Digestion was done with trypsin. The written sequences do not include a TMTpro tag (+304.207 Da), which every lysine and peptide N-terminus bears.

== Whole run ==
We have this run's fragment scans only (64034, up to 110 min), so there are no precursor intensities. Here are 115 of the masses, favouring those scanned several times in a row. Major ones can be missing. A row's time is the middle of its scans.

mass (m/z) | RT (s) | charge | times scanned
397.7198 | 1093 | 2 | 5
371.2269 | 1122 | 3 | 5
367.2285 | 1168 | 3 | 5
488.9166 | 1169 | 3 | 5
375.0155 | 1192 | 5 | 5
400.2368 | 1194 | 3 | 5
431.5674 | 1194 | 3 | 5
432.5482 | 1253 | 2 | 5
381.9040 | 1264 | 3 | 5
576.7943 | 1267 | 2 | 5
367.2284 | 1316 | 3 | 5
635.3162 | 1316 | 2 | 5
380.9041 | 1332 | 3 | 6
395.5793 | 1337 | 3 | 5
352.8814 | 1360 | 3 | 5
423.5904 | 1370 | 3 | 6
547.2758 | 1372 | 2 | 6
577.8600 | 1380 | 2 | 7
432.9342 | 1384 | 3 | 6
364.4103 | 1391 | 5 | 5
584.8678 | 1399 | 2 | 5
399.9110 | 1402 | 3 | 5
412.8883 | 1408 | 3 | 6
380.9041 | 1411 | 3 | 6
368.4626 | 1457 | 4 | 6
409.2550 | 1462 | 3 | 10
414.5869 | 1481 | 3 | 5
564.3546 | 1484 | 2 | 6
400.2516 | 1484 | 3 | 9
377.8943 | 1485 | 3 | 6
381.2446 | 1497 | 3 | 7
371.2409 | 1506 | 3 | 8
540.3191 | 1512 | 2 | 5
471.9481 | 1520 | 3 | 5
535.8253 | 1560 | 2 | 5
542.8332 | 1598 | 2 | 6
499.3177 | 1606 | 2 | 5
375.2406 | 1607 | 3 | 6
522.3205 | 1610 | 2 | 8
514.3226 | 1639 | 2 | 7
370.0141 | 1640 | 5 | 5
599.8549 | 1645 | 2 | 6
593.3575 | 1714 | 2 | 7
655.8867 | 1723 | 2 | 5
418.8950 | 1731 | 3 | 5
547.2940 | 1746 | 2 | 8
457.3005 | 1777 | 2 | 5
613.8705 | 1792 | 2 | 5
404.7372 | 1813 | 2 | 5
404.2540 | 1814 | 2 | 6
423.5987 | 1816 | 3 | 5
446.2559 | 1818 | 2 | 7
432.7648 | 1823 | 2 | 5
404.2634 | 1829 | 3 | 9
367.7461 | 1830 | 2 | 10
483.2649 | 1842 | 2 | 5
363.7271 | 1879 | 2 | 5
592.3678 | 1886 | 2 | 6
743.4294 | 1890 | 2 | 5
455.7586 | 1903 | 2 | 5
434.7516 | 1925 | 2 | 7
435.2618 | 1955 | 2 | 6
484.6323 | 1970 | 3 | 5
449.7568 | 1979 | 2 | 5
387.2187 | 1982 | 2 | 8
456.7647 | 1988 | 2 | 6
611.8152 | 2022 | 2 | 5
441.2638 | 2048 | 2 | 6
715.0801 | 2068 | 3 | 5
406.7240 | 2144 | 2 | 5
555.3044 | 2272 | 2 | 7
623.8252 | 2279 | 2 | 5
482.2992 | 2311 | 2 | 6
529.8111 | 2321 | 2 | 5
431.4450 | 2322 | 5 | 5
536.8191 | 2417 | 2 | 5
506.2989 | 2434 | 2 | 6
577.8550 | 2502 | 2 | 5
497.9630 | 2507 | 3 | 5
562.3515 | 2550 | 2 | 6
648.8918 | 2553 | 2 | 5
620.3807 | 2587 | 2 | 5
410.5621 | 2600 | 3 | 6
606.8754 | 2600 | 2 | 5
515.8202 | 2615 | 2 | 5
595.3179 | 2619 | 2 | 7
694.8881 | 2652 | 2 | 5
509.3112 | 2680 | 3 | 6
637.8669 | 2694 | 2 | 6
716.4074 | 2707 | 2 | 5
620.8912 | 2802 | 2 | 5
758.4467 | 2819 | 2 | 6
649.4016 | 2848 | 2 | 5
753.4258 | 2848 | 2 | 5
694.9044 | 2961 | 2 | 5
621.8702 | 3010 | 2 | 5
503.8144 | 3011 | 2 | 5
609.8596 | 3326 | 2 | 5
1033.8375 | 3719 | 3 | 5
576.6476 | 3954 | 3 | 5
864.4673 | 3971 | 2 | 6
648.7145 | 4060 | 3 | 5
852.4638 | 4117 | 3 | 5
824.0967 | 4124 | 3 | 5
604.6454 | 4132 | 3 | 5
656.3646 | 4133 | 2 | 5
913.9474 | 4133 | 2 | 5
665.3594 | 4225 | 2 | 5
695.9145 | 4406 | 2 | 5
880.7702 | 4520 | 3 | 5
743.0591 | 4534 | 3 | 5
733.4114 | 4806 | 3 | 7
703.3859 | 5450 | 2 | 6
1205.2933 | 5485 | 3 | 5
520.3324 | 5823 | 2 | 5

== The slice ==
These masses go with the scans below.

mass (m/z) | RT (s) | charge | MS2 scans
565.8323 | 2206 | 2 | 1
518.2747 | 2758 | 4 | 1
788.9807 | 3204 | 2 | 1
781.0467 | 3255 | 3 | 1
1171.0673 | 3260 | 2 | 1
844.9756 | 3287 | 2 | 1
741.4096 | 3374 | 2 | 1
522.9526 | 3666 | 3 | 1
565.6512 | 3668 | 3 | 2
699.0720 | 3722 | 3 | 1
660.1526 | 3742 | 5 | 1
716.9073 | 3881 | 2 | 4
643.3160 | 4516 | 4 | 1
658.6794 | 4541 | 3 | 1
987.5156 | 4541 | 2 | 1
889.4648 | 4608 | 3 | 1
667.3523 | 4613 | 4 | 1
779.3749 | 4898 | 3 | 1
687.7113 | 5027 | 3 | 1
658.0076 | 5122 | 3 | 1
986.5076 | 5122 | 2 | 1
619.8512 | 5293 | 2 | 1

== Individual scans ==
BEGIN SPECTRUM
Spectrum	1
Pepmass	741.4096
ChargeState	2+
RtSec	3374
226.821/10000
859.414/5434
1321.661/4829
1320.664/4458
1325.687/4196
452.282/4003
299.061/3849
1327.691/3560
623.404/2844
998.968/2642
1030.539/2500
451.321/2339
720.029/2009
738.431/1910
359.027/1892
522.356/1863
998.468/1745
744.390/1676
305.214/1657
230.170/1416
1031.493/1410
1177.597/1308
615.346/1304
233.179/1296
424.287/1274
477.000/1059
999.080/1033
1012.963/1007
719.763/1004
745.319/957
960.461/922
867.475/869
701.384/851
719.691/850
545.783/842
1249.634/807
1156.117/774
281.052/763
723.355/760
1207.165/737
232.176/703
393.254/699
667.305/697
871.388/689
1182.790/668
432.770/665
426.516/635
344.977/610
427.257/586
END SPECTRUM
Putative IDs:
1. FYEDTAK	0.99
Identified fragments:
- whole tag, 305.214
- a1, 424.287
- y1, 451.321
- b1, 452.282
- y2, 522.356
- b2, 615.346
- y3, 623.404
- y4, 738.431
- b3, 744.390
- b4, 859.414
- y5, 867.475
- b5, 960.461
- y6, 1030.539
- b6, 1031.493

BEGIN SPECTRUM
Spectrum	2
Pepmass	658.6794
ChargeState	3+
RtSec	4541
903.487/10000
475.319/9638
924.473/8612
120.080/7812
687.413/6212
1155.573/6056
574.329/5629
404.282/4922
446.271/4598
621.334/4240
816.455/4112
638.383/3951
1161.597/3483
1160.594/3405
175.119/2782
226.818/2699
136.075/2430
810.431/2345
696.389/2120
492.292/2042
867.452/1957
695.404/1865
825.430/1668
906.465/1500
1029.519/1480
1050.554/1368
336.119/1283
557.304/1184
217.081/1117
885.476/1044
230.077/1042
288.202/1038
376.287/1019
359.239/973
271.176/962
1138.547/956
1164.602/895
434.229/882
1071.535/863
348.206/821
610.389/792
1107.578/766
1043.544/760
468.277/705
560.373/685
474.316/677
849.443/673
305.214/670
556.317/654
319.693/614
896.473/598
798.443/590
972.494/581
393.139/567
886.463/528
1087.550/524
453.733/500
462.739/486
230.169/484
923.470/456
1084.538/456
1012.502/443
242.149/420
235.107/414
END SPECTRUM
Putative IDs:
1. VAYGDGGFSELQSAIR	0.99
Identified fragments:
- immonium F, 120.080
- immonium Y, 136.075
- y1, 175.119
- int SE, 217.081
- int GDG, 230.077
- int AY, 235.107
- int LQ, 242.149
- y2-NH3, 271.176
- y2, 288.202
- whole tag, 305.214
- int YGD, 336.119
- y3, 359.239
- a1, 376.287
- int YGDG, 393.139
- b1, 404.282
- y4, 446.271
- b2, 475.319
- y5-H2O, 556.317
- y5-NH3, 557.304
- y5, 574.329
- a3, 610.389
- b3, 638.383
- y6, 687.413
- b4, 695.404
- y7-H2O, 798.443
- b5, 810.431
- y7, 816.455
- b6-H2O, 849.443
- b6, 867.452
- y8-H2O, 885.476
- y8-NH3, 886.463
- a7, 896.473
- y8, 903.487
- b7-H2O, 906.465
- b7, 924.473
- a8, 1043.544
- y9, 1050.554
- b8, 1071.535
- y10, 1107.578
- y11, 1164.602
Probably mixed in: YLDEFGIR, charge 2, m/z 658.86; its peaks: y4 492.292, y5 621.334, b3 696.389, b4 825.430, b5 972.494, b6 1029.519

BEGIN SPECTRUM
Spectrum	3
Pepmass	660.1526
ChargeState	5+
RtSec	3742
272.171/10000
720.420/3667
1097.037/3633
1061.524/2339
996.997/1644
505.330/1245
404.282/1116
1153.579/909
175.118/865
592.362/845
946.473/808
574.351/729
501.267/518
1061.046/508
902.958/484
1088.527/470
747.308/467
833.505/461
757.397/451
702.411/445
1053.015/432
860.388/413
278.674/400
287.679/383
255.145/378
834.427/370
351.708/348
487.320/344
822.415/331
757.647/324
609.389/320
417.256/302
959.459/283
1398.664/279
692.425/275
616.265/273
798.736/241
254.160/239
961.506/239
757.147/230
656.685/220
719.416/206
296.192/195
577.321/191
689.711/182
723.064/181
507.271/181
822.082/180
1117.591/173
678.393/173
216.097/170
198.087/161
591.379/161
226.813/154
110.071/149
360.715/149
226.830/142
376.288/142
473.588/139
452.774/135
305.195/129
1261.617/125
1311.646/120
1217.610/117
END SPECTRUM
Putative IDs:
1. VTSQIAETSHLRPNEVVIMTNERDPR	0.90
Identified fragments:
- immonium H, 110.071
- y1, 175.118
- int SQ-H2O, 198.087
- int SQ, 216.097
- y2-H2O, 254.160
- y2-NH3, 255.145
- y2, 272.171
- a1, 376.288
- b1, 404.282
- b2-H2O, 487.320
- b2, 505.330
- b3-H2O, 574.351
- b3, 592.362
- b15 3+, 656.685
- b16 3+, 689.711
- a4, 692.425
- b4-H2O, 702.411
- b4, 720.420
- y21 3+, 822.082
- y21 3+ isotope, 822.415
- b5, 833.505
- y16-NH3 2+, 961.506

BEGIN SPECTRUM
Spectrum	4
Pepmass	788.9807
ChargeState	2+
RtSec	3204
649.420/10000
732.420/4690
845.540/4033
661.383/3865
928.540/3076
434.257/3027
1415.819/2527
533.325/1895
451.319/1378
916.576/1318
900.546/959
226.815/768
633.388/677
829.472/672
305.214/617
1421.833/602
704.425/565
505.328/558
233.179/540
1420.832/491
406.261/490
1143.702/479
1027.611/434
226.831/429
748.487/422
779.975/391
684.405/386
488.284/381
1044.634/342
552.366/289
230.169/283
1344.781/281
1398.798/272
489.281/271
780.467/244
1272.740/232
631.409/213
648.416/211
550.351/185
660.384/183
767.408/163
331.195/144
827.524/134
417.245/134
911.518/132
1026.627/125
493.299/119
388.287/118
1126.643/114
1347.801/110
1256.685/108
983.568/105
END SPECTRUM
Putative IDs:
1. EVQAPVPTK	0.99
Identified fragments:
- whole tag, 305.214
- a1, 406.261
- b1, 434.257
- y1, 451.319
- a2, 505.328
- b2, 533.325
- y2, 552.366
- y3-H2O, 631.409
- a3, 633.388
- y3, 649.420
- b3, 661.383
- a4, 704.425
- b4, 732.420
- y4, 748.487
- p-H2O 2+, 779.975
- p-NH3 2+, 780.467
- y5-H2O, 827.524
- b5, 829.472
- y5, 845.540
- a6, 900.546
- b6-NH3, 911.518
- y6, 916.576
- b6, 928.540
- y7-H2O, 1026.627
- y7-NH3, 1027.611
- y7, 1044.634
- b8, 1126.643
- y8, 1143.702

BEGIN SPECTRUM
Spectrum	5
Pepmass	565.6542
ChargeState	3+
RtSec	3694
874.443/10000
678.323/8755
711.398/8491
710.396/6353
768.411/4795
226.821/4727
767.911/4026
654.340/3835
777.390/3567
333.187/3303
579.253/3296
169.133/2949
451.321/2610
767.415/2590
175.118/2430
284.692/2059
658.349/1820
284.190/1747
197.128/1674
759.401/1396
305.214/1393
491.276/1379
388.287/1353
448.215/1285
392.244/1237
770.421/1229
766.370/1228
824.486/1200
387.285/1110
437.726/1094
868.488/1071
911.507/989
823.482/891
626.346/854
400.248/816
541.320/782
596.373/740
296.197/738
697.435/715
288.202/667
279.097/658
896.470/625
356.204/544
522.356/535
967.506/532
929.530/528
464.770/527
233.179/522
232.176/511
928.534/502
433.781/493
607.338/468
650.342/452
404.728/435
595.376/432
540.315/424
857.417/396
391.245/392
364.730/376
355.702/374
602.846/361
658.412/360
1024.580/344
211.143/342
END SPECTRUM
Putative IDs:
1. GEYIEAAVNLRR	0.99
Identified fragments:
- y1, 175.118
- whole tag, 305.214
- y6 2+, 364.730
- y7 2+, 400.248
- y8 2+, 464.770
- b2, 491.276
- y4-NH3, 541.320
- y10 2+, 602.846
- a3, 626.346
- b3, 654.340
- y11-H2O 2+, 658.349
- b4, 767.415
- b5, 896.470
- y8-NH3, 911.507
- y8, 928.534
- y8 isotope, 929.530
- b6, 967.506
- y9-NH3, 1024.580

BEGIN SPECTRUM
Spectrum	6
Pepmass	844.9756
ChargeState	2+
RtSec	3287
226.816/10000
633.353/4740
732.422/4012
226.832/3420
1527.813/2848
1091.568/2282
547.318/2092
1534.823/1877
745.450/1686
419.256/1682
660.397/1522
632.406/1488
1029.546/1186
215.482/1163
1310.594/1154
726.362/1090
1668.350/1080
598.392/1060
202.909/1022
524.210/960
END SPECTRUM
Putative IDs:
1. NQITSQDFK	0.98
Identified fragments:
- b1, 419.256
- b2, 547.318
- y2, 598.392
- a3, 632.406
- b3, 660.397
- y6, 1029.546
- b7, 1091.568

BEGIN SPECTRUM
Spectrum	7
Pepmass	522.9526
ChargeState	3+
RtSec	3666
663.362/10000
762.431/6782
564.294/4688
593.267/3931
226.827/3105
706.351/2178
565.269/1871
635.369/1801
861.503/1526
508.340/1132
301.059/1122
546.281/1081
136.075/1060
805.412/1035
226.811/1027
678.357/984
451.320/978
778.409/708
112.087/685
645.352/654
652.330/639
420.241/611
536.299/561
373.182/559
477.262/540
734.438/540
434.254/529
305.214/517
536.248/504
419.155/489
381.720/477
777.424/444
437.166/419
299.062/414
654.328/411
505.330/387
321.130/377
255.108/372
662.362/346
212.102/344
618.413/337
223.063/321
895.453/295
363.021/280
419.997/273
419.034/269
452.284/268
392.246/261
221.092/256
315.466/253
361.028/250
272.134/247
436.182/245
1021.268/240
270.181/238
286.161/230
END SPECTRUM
Putative IDs:
1. DGSVVVLGYTD(-h2o)R	0.85
Identified fragments:
- immonium R-NH3, 112.087
- immonium Y, 136.075
- int GY, 221.092
- y2-NH3, 255.108
- int VLG, 270.181
- y2, 272.134
- whole tag, 305.214
- y3, 373.182
- a1, 392.246
- int GYTD(-h2o), 419.155
- b1, 420.241
- b2, 477.262
- y4, 536.248
- a3, 536.299
- b3-H2O, 546.281
- b3, 564.294
- y5, 593.267
- a4, 635.369
- b4-H2O, 645.352
- b4, 663.362
- y6, 706.351
- a5, 734.438
- b5, 762.431
- y7, 805.412
- b6, 861.503

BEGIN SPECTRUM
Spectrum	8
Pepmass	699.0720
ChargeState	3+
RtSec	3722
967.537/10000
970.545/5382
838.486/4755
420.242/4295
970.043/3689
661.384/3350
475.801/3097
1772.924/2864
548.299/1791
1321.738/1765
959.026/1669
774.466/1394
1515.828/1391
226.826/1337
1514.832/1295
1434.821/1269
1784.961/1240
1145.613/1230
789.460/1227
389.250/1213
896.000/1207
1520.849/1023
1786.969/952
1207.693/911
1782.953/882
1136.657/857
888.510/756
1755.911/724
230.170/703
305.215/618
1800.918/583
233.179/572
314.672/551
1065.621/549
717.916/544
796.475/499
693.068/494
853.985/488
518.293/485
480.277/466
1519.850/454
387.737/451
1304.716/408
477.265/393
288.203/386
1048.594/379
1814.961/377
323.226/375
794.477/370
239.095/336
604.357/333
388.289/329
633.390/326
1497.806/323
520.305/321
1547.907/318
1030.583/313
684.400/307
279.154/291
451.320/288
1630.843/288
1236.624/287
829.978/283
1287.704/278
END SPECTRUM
Putative IDs:
1. N(deam)GALLNAADKETLR	0.99
Identified fragments:
- y2, 288.203
- whole tag, 305.215
- y3, 389.250
- b1, 420.242
- y5 2+, 475.801
- b2, 477.265
- y4, 518.293
- a3, 520.305
- b3, 548.299
- y8 2+, 604.357
- a4, 633.390
- b4, 661.384
- p-H2O 3+, 693.068
- y10 2+, 717.916
- b5, 774.466
- b10 2+, 789.460
- y13-NH3 2+, 829.978
- y13 2+, 838.486
- b11 2+, 853.985
- b6, 888.510
- b12-NH3 2+, 896.000
- b8, 1030.583
- y6-NH3, 1048.594
- y6, 1065.621
- y7, 1136.657
- b9, 1145.613
- y8, 1207.693
- y9-NH3, 1304.716
- y9, 1321.738
- y10, 1434.821
- y11, 1547.907

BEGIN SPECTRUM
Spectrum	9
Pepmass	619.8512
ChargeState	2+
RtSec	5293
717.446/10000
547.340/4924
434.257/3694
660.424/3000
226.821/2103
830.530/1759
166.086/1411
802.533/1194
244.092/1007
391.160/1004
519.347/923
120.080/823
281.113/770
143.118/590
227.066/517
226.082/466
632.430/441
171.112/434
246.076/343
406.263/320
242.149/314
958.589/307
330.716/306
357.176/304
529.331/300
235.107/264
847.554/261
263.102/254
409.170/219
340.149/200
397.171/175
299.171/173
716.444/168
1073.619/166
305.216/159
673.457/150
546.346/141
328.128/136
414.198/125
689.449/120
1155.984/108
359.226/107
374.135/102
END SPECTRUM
Putative IDs:
1. EILGLQDF	0.99
Identified fragments:
- immonium F, 120.080
- int LG-CO, 143.118
- y1, 166.086
- int LG, 171.112
- int LQ, 242.149
- int QD, 244.092
- y2-H2O, 263.102
- y2, 281.113
- int GLQ, 299.171
- whole tag, 305.216
- int LQD, 357.176
- y3-H2O, 391.160
- a1, 406.263
- y3, 409.170
- int GLQD, 414.198
- b1, 434.257
- a2, 519.347
- b2-H2O, 529.331
- b2, 547.340
- a3, 632.430
- b3, 660.424
- a4, 689.449
- b4, 717.446
- a5, 802.533
- b5, 830.530
- b6, 958.589
- b7, 1073.619

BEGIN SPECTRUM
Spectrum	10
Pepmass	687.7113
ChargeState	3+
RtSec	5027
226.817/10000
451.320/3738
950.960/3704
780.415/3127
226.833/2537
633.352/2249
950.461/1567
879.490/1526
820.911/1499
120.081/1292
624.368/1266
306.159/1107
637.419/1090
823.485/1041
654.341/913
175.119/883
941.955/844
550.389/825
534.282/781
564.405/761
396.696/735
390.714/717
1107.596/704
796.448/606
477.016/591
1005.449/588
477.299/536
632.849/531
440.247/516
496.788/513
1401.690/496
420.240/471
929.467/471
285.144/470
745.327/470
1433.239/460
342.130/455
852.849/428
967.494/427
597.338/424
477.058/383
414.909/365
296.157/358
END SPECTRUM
Putative IDs:
1. GGDVFVLDMGESVK	0.99
Identified fragments:
- immonium F, 120.081
- y1, 451.320
- b3, 534.282
- y2, 550.389
- y9-NH3 2+, 632.849
- b4, 633.352
- y3, 637.419
- b5, 780.415
- y5, 823.485
- b6, 879.490
- b8, 1107.596

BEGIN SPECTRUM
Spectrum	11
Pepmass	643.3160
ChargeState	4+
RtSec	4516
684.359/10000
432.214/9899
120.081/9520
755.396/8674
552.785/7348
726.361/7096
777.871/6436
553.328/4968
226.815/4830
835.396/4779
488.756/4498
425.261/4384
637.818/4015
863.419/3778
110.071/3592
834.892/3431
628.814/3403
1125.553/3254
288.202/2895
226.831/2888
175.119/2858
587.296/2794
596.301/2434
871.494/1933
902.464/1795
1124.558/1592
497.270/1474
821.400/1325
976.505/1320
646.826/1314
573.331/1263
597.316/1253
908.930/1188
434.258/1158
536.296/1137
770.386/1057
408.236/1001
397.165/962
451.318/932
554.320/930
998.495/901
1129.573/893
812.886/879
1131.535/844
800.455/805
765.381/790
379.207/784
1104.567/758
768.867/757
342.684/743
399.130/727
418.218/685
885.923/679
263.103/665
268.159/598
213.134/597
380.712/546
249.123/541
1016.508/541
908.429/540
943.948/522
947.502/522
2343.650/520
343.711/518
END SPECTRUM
Putative IDs:
1. EYEHLQSTFDNFAMQHIR	0.99
Identified fragments:
- immonium H, 110.071
- immonium F, 120.081
- y1, 175.119
- y3 2+, 213.134
- int TF, 249.123
- int FD, 263.103
- y2, 288.202
- y5 2+, 342.684
- int HLQ, 379.207
- int MQH, 397.165
- y3-NH3, 408.236
- y3, 425.261
- b4 2+, 432.214
- b1, 434.258
- b5 2+, 488.756
- y4-NH3, 536.296
- b6 2+, 552.785
- b7-H2O 2+, 587.296
- b7 2+, 596.301
- b2, 597.316
- b8-H2O 2+, 637.818
- b8 2+, 646.826
- y5, 684.359
- b3, 726.361
- y6, 755.396
- b10-H2O 2+, 768.867
- b10 2+, 777.871
- b11 2+, 834.892
- b11 2+ isotope, 835.396
- b4, 863.419
- y7, 902.464
- b12 2+, 908.429
- b13 2+, 943.948
- b5, 976.505
- y8, 1016.508
- b6, 1104.567
- y9, 1131.535

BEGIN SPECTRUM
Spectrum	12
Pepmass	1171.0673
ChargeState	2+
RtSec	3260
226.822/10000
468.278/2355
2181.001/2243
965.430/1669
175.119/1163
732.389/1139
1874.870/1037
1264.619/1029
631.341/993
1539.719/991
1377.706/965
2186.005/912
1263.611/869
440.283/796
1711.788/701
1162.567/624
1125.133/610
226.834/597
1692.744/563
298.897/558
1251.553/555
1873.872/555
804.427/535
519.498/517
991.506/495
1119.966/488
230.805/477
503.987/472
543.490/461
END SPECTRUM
Putative IDs:
1. YYTATSSGQLPSGSSPYDR	0.90
Identified fragments:
- y1, 175.119
- a1, 440.283
- b1, 468.278
- b2, 631.341
- b3, 732.389
- y9, 965.430
- b6, 991.506
- b9, 1263.611
- b9 isotope, 1264.619
- y18, 1873.872
- y18 isotope, 1874.870

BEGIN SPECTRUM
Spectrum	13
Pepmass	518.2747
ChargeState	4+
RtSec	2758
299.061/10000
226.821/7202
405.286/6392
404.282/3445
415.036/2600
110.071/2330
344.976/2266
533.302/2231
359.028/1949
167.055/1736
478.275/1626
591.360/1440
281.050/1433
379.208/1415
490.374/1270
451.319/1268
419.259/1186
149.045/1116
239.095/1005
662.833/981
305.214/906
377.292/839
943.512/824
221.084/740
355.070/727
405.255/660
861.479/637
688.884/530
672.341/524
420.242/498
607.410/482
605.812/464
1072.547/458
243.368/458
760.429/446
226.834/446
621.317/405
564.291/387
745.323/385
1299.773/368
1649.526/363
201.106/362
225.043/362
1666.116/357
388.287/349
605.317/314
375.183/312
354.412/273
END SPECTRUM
Putative IDs:
1. NNINTHEGGTHLVGFR	0.99
Identified fragments:
- immonium H, 110.071
- whole tag, 305.214
- y3, 379.208
- b1, 419.259
- y4, 478.275
- b2, 533.302
- b7 2+, 564.291
- y5, 591.360
- y11 2+, 605.317
- b9 2+, 621.317
- b10-H2O 2+, 662.833
- b4, 760.429
- b5, 861.479
- y9, 943.512
- y10, 1072.547

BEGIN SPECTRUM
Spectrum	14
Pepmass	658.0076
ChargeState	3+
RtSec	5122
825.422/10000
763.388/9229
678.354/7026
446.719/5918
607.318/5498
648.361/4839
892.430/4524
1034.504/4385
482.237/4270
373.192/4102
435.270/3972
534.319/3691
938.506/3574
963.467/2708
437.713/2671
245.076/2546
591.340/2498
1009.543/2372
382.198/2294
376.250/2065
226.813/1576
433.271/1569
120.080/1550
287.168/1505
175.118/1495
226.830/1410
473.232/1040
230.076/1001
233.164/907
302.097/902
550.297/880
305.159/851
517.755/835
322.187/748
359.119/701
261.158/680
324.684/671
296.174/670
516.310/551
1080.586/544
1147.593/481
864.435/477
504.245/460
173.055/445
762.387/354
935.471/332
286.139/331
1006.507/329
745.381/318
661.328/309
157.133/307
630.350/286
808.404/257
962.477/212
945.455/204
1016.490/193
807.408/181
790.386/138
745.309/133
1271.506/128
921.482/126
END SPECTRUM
Putative IDs:
1. AGTGGDEAALFAGDLFR	0.99
Identified fragments:
- immonium F, 120.080
- int GD, 173.055
- y1, 175.118
- int GGD, 230.076
- int LF-CO, 233.164
- int DE, 245.076
- int LF, 261.158
- int GDL, 286.139
- int GDE, 302.097
- y2-NH3, 305.159
- y2, 322.187
- int GGDE, 359.119
- b1, 376.250
- b2, 433.271
- y3, 435.270
- b3-H2O, 516.310
- b3, 534.319
- y4, 550.297
- b4, 591.340
- y5, 607.318
- b5-H2O, 630.350
- b5, 648.361
- y6-NH3, 661.328
- y6, 678.354
- b6-H2O, 745.381
- b6, 763.388
- y7-H2O, 807.408
- y7-NH3, 808.404
- y7, 825.422
- a7, 864.435
- b7, 892.430
- y8-NH3, 921.482
- a8, 935.471
- y8, 938.506
- b8-H2O, 945.455
- b8, 963.467
- a9, 1006.507
- y9, 1009.543
- b9-H2O, 1016.490
- b9, 1034.504
- y10, 1080.586
- b10, 1147.593

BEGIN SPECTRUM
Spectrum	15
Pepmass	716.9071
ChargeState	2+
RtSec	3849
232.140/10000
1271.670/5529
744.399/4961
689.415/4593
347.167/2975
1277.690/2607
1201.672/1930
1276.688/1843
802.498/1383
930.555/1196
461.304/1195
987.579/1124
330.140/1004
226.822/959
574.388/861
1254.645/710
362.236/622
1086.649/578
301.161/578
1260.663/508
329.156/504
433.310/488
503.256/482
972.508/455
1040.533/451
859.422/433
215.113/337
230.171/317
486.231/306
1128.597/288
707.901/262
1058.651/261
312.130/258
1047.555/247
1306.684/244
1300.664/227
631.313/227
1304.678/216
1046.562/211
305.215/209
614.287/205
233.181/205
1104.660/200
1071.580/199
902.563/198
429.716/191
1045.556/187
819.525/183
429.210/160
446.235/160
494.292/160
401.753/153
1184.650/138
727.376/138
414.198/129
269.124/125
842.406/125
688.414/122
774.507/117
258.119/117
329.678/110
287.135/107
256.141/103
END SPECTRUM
Putative IDs:
1. GVLDLQGVN(deam)GR	0.99
Identified fragments:
- y2-NH3, 215.113
- y2, 232.140
- whole tag, 305.215
- y3-H2O, 329.156
- y3-NH3, 330.140
- y3, 347.167
- b1, 362.236
- int DLQG, 414.198
- y4-NH3, 429.210
- a2, 433.310
- y4, 446.235
- b2, 461.304
- y5-NH3, 486.231
- y5, 503.256
- b3, 574.388
- y6-NH3, 614.287
- y6, 631.313
- b4, 689.415
- p-H2O 2+, 707.901
- y7-NH3, 727.376
- y7, 744.399
- a5, 774.507
- b5, 802.498
- y8-NH3, 842.406
- y8, 859.422
- a6, 902.563
- b6, 930.555
- y9, 972.508
- b7, 987.579
- a8, 1058.651
- y10, 1071.580
- b8, 1086.649
- b9-NH3, 1184.650
- b9, 1201.672

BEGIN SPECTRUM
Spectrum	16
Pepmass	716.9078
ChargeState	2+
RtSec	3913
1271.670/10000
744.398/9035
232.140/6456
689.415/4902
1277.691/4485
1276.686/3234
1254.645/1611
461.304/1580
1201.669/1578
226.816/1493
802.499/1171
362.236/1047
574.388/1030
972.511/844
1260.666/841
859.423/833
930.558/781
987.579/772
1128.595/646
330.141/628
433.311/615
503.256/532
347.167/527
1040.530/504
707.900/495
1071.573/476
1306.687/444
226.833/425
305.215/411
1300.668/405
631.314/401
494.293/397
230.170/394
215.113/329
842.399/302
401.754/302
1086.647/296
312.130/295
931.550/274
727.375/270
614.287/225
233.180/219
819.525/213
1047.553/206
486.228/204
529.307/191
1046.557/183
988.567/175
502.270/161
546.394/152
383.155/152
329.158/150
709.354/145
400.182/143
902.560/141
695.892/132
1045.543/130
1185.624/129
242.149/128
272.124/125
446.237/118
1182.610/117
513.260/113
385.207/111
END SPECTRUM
The same precursor as scan 15. Shared peaks include that scan's y3, y4, y5, y6, y7, y8, y9 and y10.
Putative IDs:
1. GVLDLQGVN(deam)GR	0.99
Identified fragments:
- y2-NH3, 215.113
- y2, 232.140
- int LQ, 242.149
- int GVN(deam), 272.124
- whole tag, 305.215
- y3-H2O, 329.158
- y3-NH3, 330.141
- y3, 347.167
- b1, 362.236
- int QGVN(deam), 400.182
- a2, 433.311
- y4, 446.237
- b2, 461.304
- y5-NH3, 486.228
- y5, 503.256
- a3, 546.394
- b3, 574.388
- y6-NH3, 614.287
- y6, 631.314
- b4, 689.415
- p-H2O 2+, 707.900
- y7-NH3, 727.375
- y7, 744.398
- b5, 802.499
- y8-NH3, 842.399
- y8, 859.423
- a6, 902.560
- b6, 930.558
- y9, 972.511
- b7, 987.579
- y10, 1071.573
- b8, 1086.647
- b9, 1201.669

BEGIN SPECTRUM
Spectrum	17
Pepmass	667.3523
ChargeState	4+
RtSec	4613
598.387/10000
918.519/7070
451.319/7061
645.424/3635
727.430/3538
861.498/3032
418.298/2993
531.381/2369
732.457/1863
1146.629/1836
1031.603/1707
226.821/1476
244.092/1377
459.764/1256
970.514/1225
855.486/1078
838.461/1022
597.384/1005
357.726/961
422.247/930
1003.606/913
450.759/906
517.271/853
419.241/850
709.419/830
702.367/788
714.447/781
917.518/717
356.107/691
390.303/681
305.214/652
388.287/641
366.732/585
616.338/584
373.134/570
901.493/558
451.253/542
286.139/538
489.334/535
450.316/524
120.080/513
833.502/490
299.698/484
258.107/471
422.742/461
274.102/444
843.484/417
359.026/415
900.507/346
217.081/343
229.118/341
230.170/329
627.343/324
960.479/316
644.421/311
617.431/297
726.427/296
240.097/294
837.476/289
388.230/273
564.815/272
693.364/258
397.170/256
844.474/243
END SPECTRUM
Putative IDs:
1. ALWNQPAGHLEADETLVEAAAR	0.60
Identified fragments:
- whole tag, 305.214
- y4, 388.230
- b2, 489.334
- y5, 517.271
- y6, 616.338
- b5, 917.518
- b15-H2O 2+, 960.479
Probably mixed in: ILNSEGLDQEFK, charge 3, m/z 667.71; its peaks: y1 451.319, b2 531.381, y2 598.387, b3 645.424, y3 727.430, b4 732.457, y4 855.486, b5 861.498, b6 918.519, y5 970.514, b7 1031.603, b8 1146.629

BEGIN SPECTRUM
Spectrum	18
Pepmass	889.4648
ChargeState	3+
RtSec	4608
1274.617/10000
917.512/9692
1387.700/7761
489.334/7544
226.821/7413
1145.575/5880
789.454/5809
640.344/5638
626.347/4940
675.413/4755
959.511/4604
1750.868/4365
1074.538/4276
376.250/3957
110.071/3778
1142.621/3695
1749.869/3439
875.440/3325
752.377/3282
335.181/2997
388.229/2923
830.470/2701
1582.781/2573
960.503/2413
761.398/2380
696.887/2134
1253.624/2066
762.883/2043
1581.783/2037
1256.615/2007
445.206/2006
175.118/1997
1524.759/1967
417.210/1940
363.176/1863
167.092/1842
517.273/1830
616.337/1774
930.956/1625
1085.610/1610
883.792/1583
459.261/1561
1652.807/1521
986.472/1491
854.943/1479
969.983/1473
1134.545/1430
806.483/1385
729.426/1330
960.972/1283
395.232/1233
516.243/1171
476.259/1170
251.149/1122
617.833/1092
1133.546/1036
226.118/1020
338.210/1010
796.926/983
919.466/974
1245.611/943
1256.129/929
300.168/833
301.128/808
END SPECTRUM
Putative IDs:
1. ALWNQPAGHLEADETLVEAAAR	0.99
Identified fragments:
- immonium H, 110.071
- y1, 175.118
- int QP, 226.118
- int HL, 251.149
- y3-NH3, 300.168
- int WN, 301.128
- int PAGH, 363.176
- b1, 376.250
- y4, 388.229
- int PAGHL, 476.259
- b2, 489.334
- y5, 517.273
- y6, 616.337
- b9 2+, 640.344
- b3, 675.413
- b10 2+, 696.887
- y7, 729.426
- y14 2+, 762.883
- b4, 789.454
- b12 2+, 796.926
- y8, 830.470
- y17 2+, 875.440
- p-NH3 3+, 883.792
- b5, 917.512
- y18-NH3 2+, 930.956
- y9, 959.511
- b15-NH3 2+, 960.972
- y10, 1074.538
- b7, 1085.610
- b8, 1142.621
- y11, 1145.575
- y12-H2O, 1256.615
- y12, 1274.617
- y13, 1387.700
- y14, 1524.759
- y15, 1581.783
- y15 isotope, 1582.781
- y16, 1652.807
- y17, 1749.869
- y17 isotope, 1750.868

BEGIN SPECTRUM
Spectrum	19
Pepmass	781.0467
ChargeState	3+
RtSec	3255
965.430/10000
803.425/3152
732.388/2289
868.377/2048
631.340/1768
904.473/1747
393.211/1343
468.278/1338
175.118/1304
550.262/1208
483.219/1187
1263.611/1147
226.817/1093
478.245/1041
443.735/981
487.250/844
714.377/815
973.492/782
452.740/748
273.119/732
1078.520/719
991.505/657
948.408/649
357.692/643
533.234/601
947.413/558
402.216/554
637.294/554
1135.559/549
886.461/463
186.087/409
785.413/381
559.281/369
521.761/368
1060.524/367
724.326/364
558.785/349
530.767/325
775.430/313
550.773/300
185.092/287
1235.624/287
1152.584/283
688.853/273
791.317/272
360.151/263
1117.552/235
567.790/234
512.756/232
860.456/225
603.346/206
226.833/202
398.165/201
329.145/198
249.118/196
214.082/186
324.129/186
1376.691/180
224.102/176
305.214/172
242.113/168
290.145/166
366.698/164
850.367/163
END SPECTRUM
Same neutral mass as scan 12, at another charge and at about the same time. Recurring here: that scan's b1, b2, b3, b6, b9, y1 and y9.
Putative IDs:
1. YYTATSSGQLPSGSSPYDR	0.99
Identified fragments:
- y1, 175.118
- int PS, 185.092
- int GQ, 186.087
- int PSG-H2O, 224.102
- int PSG, 242.113
- y2-NH3, 273.119
- y2, 290.145
- whole tag, 305.214
- int PSGS, 329.145
- int SSGQ, 360.151
- b1, 468.278
- y9 2+, 483.219
- y4-NH3, 533.234
- y4, 550.262
- a2, 603.346
- b2, 631.340
- y5, 637.294
- b3-H2O, 714.377
- y6, 724.326
- b3, 732.388
- a4, 775.430
- b4-H2O, 785.413
- b4, 803.425
- y8-H2O, 850.367
- y8, 868.377
- b5-H2O, 886.461
- b5, 904.473
- y9-H2O, 947.413
- y9-NH3, 948.408
- y9, 965.430
- b6-H2O, 973.492
- b6, 991.505
- b7-H2O, 1060.524
- b8-H2O, 1117.552
- b8, 1135.559
- a9, 1235.624
- b9, 1263.611
- b10, 1376.691

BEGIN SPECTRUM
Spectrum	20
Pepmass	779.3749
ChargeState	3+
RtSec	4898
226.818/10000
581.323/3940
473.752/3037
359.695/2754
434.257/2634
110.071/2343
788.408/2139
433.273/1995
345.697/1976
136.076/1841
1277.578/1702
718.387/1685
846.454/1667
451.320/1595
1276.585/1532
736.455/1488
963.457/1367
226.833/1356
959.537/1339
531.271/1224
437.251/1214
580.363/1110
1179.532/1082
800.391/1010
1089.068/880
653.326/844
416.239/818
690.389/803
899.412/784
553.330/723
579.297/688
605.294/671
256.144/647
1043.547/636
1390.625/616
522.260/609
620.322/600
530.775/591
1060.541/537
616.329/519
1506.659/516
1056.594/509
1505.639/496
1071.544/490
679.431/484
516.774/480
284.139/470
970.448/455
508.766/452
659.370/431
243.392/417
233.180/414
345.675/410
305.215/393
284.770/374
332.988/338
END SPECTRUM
Putative IDs:
1. EFHLDNPSQ(deam)YFTDYVR	0.98
Identified fragments:
- immonium H, 110.071
- immonium Y, 136.076
- whole tag, 305.215
- b3 2+, 359.695
- b4 2+, 416.239
- b1, 434.257
- y3, 437.251
- b5 2+, 473.752
- b6-NH3 2+, 522.260
- b6 2+, 530.775
- a2, 553.330
- b7 2+, 579.297
- b2, 581.323
- y5, 653.326
- a3, 690.389
- b3, 718.387
- y6, 800.391
- y7, 963.457
- b6, 1060.541
- y9, 1179.532
- y10, 1276.585
- y10 isotope, 1277.578
- y11, 1390.625
- y12, 1505.639

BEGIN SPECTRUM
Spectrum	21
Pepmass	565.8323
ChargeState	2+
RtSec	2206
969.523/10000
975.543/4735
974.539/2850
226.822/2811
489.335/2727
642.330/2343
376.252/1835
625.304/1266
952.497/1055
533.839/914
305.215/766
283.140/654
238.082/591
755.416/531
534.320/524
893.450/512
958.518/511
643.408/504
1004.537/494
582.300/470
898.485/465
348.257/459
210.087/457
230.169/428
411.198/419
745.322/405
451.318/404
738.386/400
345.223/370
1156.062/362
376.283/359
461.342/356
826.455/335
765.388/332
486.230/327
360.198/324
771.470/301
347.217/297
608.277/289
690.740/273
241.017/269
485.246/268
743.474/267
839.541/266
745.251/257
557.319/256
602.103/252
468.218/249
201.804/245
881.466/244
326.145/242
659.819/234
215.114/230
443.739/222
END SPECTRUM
Putative IDs:
1. ALPGQQGR	0.95
Identified fragments:
- y2-NH3, 215.114
- int PGQ, 283.140
- whole tag, 305.215
- a1, 348.257
- y3, 360.198
- b1, 376.252
- int PGQQ, 411.198
- a2, 461.342
- int PGQQG, 468.218
- b2, 489.335
- p-NH3 2+, 557.319
- y6-NH3, 625.304
- y6, 642.330
- b4, 643.408
- y7-NH3, 738.386
- a5, 743.474
- y7, 755.416
- b5, 771.470

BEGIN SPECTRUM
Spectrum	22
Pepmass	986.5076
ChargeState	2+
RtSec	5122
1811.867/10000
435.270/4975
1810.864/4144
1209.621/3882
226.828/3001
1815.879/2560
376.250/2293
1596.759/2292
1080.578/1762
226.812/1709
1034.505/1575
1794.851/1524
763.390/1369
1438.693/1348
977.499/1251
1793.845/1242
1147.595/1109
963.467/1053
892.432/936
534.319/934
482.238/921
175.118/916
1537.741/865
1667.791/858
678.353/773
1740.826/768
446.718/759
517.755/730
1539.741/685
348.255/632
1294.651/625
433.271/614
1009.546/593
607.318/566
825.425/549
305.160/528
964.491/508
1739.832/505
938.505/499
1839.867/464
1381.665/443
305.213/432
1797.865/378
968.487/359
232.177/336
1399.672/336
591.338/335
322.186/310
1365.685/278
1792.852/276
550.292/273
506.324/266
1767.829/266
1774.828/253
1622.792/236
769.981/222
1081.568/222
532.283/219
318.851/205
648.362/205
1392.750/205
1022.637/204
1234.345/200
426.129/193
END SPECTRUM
The same neutral mass as scan 14, in a different charge state and at about the same time. The peaks in common include scan 14's y3, y4, y5, y6, y7, y8, y9 and y10.
Putative IDs:
1. AGTGGDEAALFAGDLFR	0.99
Identified fragments:
- y1, 175.118
- y2-NH3, 305.160
- whole tag, 305.213
- y2, 322.186
- a1, 348.255
- b1, 376.250
- b2, 433.271
- y3, 435.270
- a3, 506.324
- y4-H2O, 532.283
- b3, 534.319
- y4, 550.292
- b4, 591.338
- y5, 607.318
- b5, 648.362
- y6, 678.353
- b6, 763.390
- y7, 825.425
- b7, 892.432
- y8, 938.505
- b8, 963.467
- p-H2O 2+, 977.499
- y9, 1009.546
- b9, 1034.505
- y10, 1080.578
- b10, 1147.595
- y11, 1209.621
- b11, 1294.651
- b12, 1365.685
- y13, 1381.665
- y14, 1438.693
- b14, 1537.741
- y15, 1539.741
- y16, 1596.759

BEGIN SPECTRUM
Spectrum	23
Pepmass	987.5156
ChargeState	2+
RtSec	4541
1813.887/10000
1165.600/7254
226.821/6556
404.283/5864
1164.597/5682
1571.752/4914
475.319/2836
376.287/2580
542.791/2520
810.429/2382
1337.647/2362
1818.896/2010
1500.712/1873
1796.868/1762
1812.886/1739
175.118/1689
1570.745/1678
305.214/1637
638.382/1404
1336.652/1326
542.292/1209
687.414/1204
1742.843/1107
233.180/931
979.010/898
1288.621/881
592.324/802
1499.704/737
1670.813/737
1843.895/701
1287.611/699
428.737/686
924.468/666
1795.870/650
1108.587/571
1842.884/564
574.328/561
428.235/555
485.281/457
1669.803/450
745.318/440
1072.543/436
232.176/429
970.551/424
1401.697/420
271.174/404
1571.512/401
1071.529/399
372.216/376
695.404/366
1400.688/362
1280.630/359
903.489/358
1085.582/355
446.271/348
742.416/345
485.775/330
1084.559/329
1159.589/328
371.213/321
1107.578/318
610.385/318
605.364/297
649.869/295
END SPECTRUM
Same neutral mass as scan 2, at another charge and at about the same time. The peaks in common include scan 2's b8, y1, y4, y5, y6, y8, y10 and y11.
Putative IDs:
1. VAYGDGGFSELQSAIR	0.99
Identified fragments:
- y1, 175.118
- y2-NH3, 271.174
- whole tag, 305.214
- a1, 376.287
- b1, 404.283
- y4, 446.271
- b2, 475.319
- y5, 574.328
- a3, 610.385
- b3, 638.382
- y6, 687.414
- b4, 695.404
- b5, 810.429
- y8, 903.489
- b7, 924.468
- p-NH3 2+, 979.010
- b8, 1071.529
- y10, 1107.578
- y11, 1164.597
- y11 isotope, 1165.600
- b10, 1287.611
- b10 isotope, 1288.621
- y13, 1336.652
- b11, 1400.688
- b11 isotope, 1401.697
- y14, 1499.704
- y15, 1570.745
- b14-NH3, 1669.803
- b14-NH3 isotope, 1670.813

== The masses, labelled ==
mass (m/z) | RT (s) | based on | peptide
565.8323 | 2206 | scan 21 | ALPGQQGR
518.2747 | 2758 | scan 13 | NNINTHEGGTHLVGFR
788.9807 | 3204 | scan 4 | EVQAPVPTK
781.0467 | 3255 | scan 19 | YYTATSSGQLPSGSSPYDR
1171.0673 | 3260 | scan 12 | YYTATSSGQLPSGSSPYDR
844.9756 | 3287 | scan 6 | NQITSQDFK
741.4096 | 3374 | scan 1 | FYEDTAK
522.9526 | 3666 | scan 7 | DGSVVVLGYTD(-h2o)R
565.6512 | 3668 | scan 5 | GEYIEAAVNLRR
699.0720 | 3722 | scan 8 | N(deam)GALLNAADKETLR
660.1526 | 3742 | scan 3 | VTSQIAETSHLRPNEVVIMTNERDPR
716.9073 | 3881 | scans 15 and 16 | GVLDLQGVN(deam)GR
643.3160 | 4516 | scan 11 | EYEHLQSTFDNFAMQHIR
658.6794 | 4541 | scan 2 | VAYGDGGFSELQSAIR
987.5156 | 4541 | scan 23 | VAYGDGGFSELQSAIR
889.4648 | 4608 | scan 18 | ALWNQPAGHLEADETLVEAAAR
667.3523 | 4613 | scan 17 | ALWNQPAGHLEADETLVEAAAR (uncertain)
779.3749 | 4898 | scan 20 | EFHLDNPSQ(deam)YFTDYVR
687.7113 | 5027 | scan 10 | GGDVFVLDMGESVK
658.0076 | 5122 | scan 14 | AGTGGDEAALFAGDLFR
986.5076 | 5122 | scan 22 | AGTGGDEAALFAGDLFR
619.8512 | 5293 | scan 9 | EILGLQDF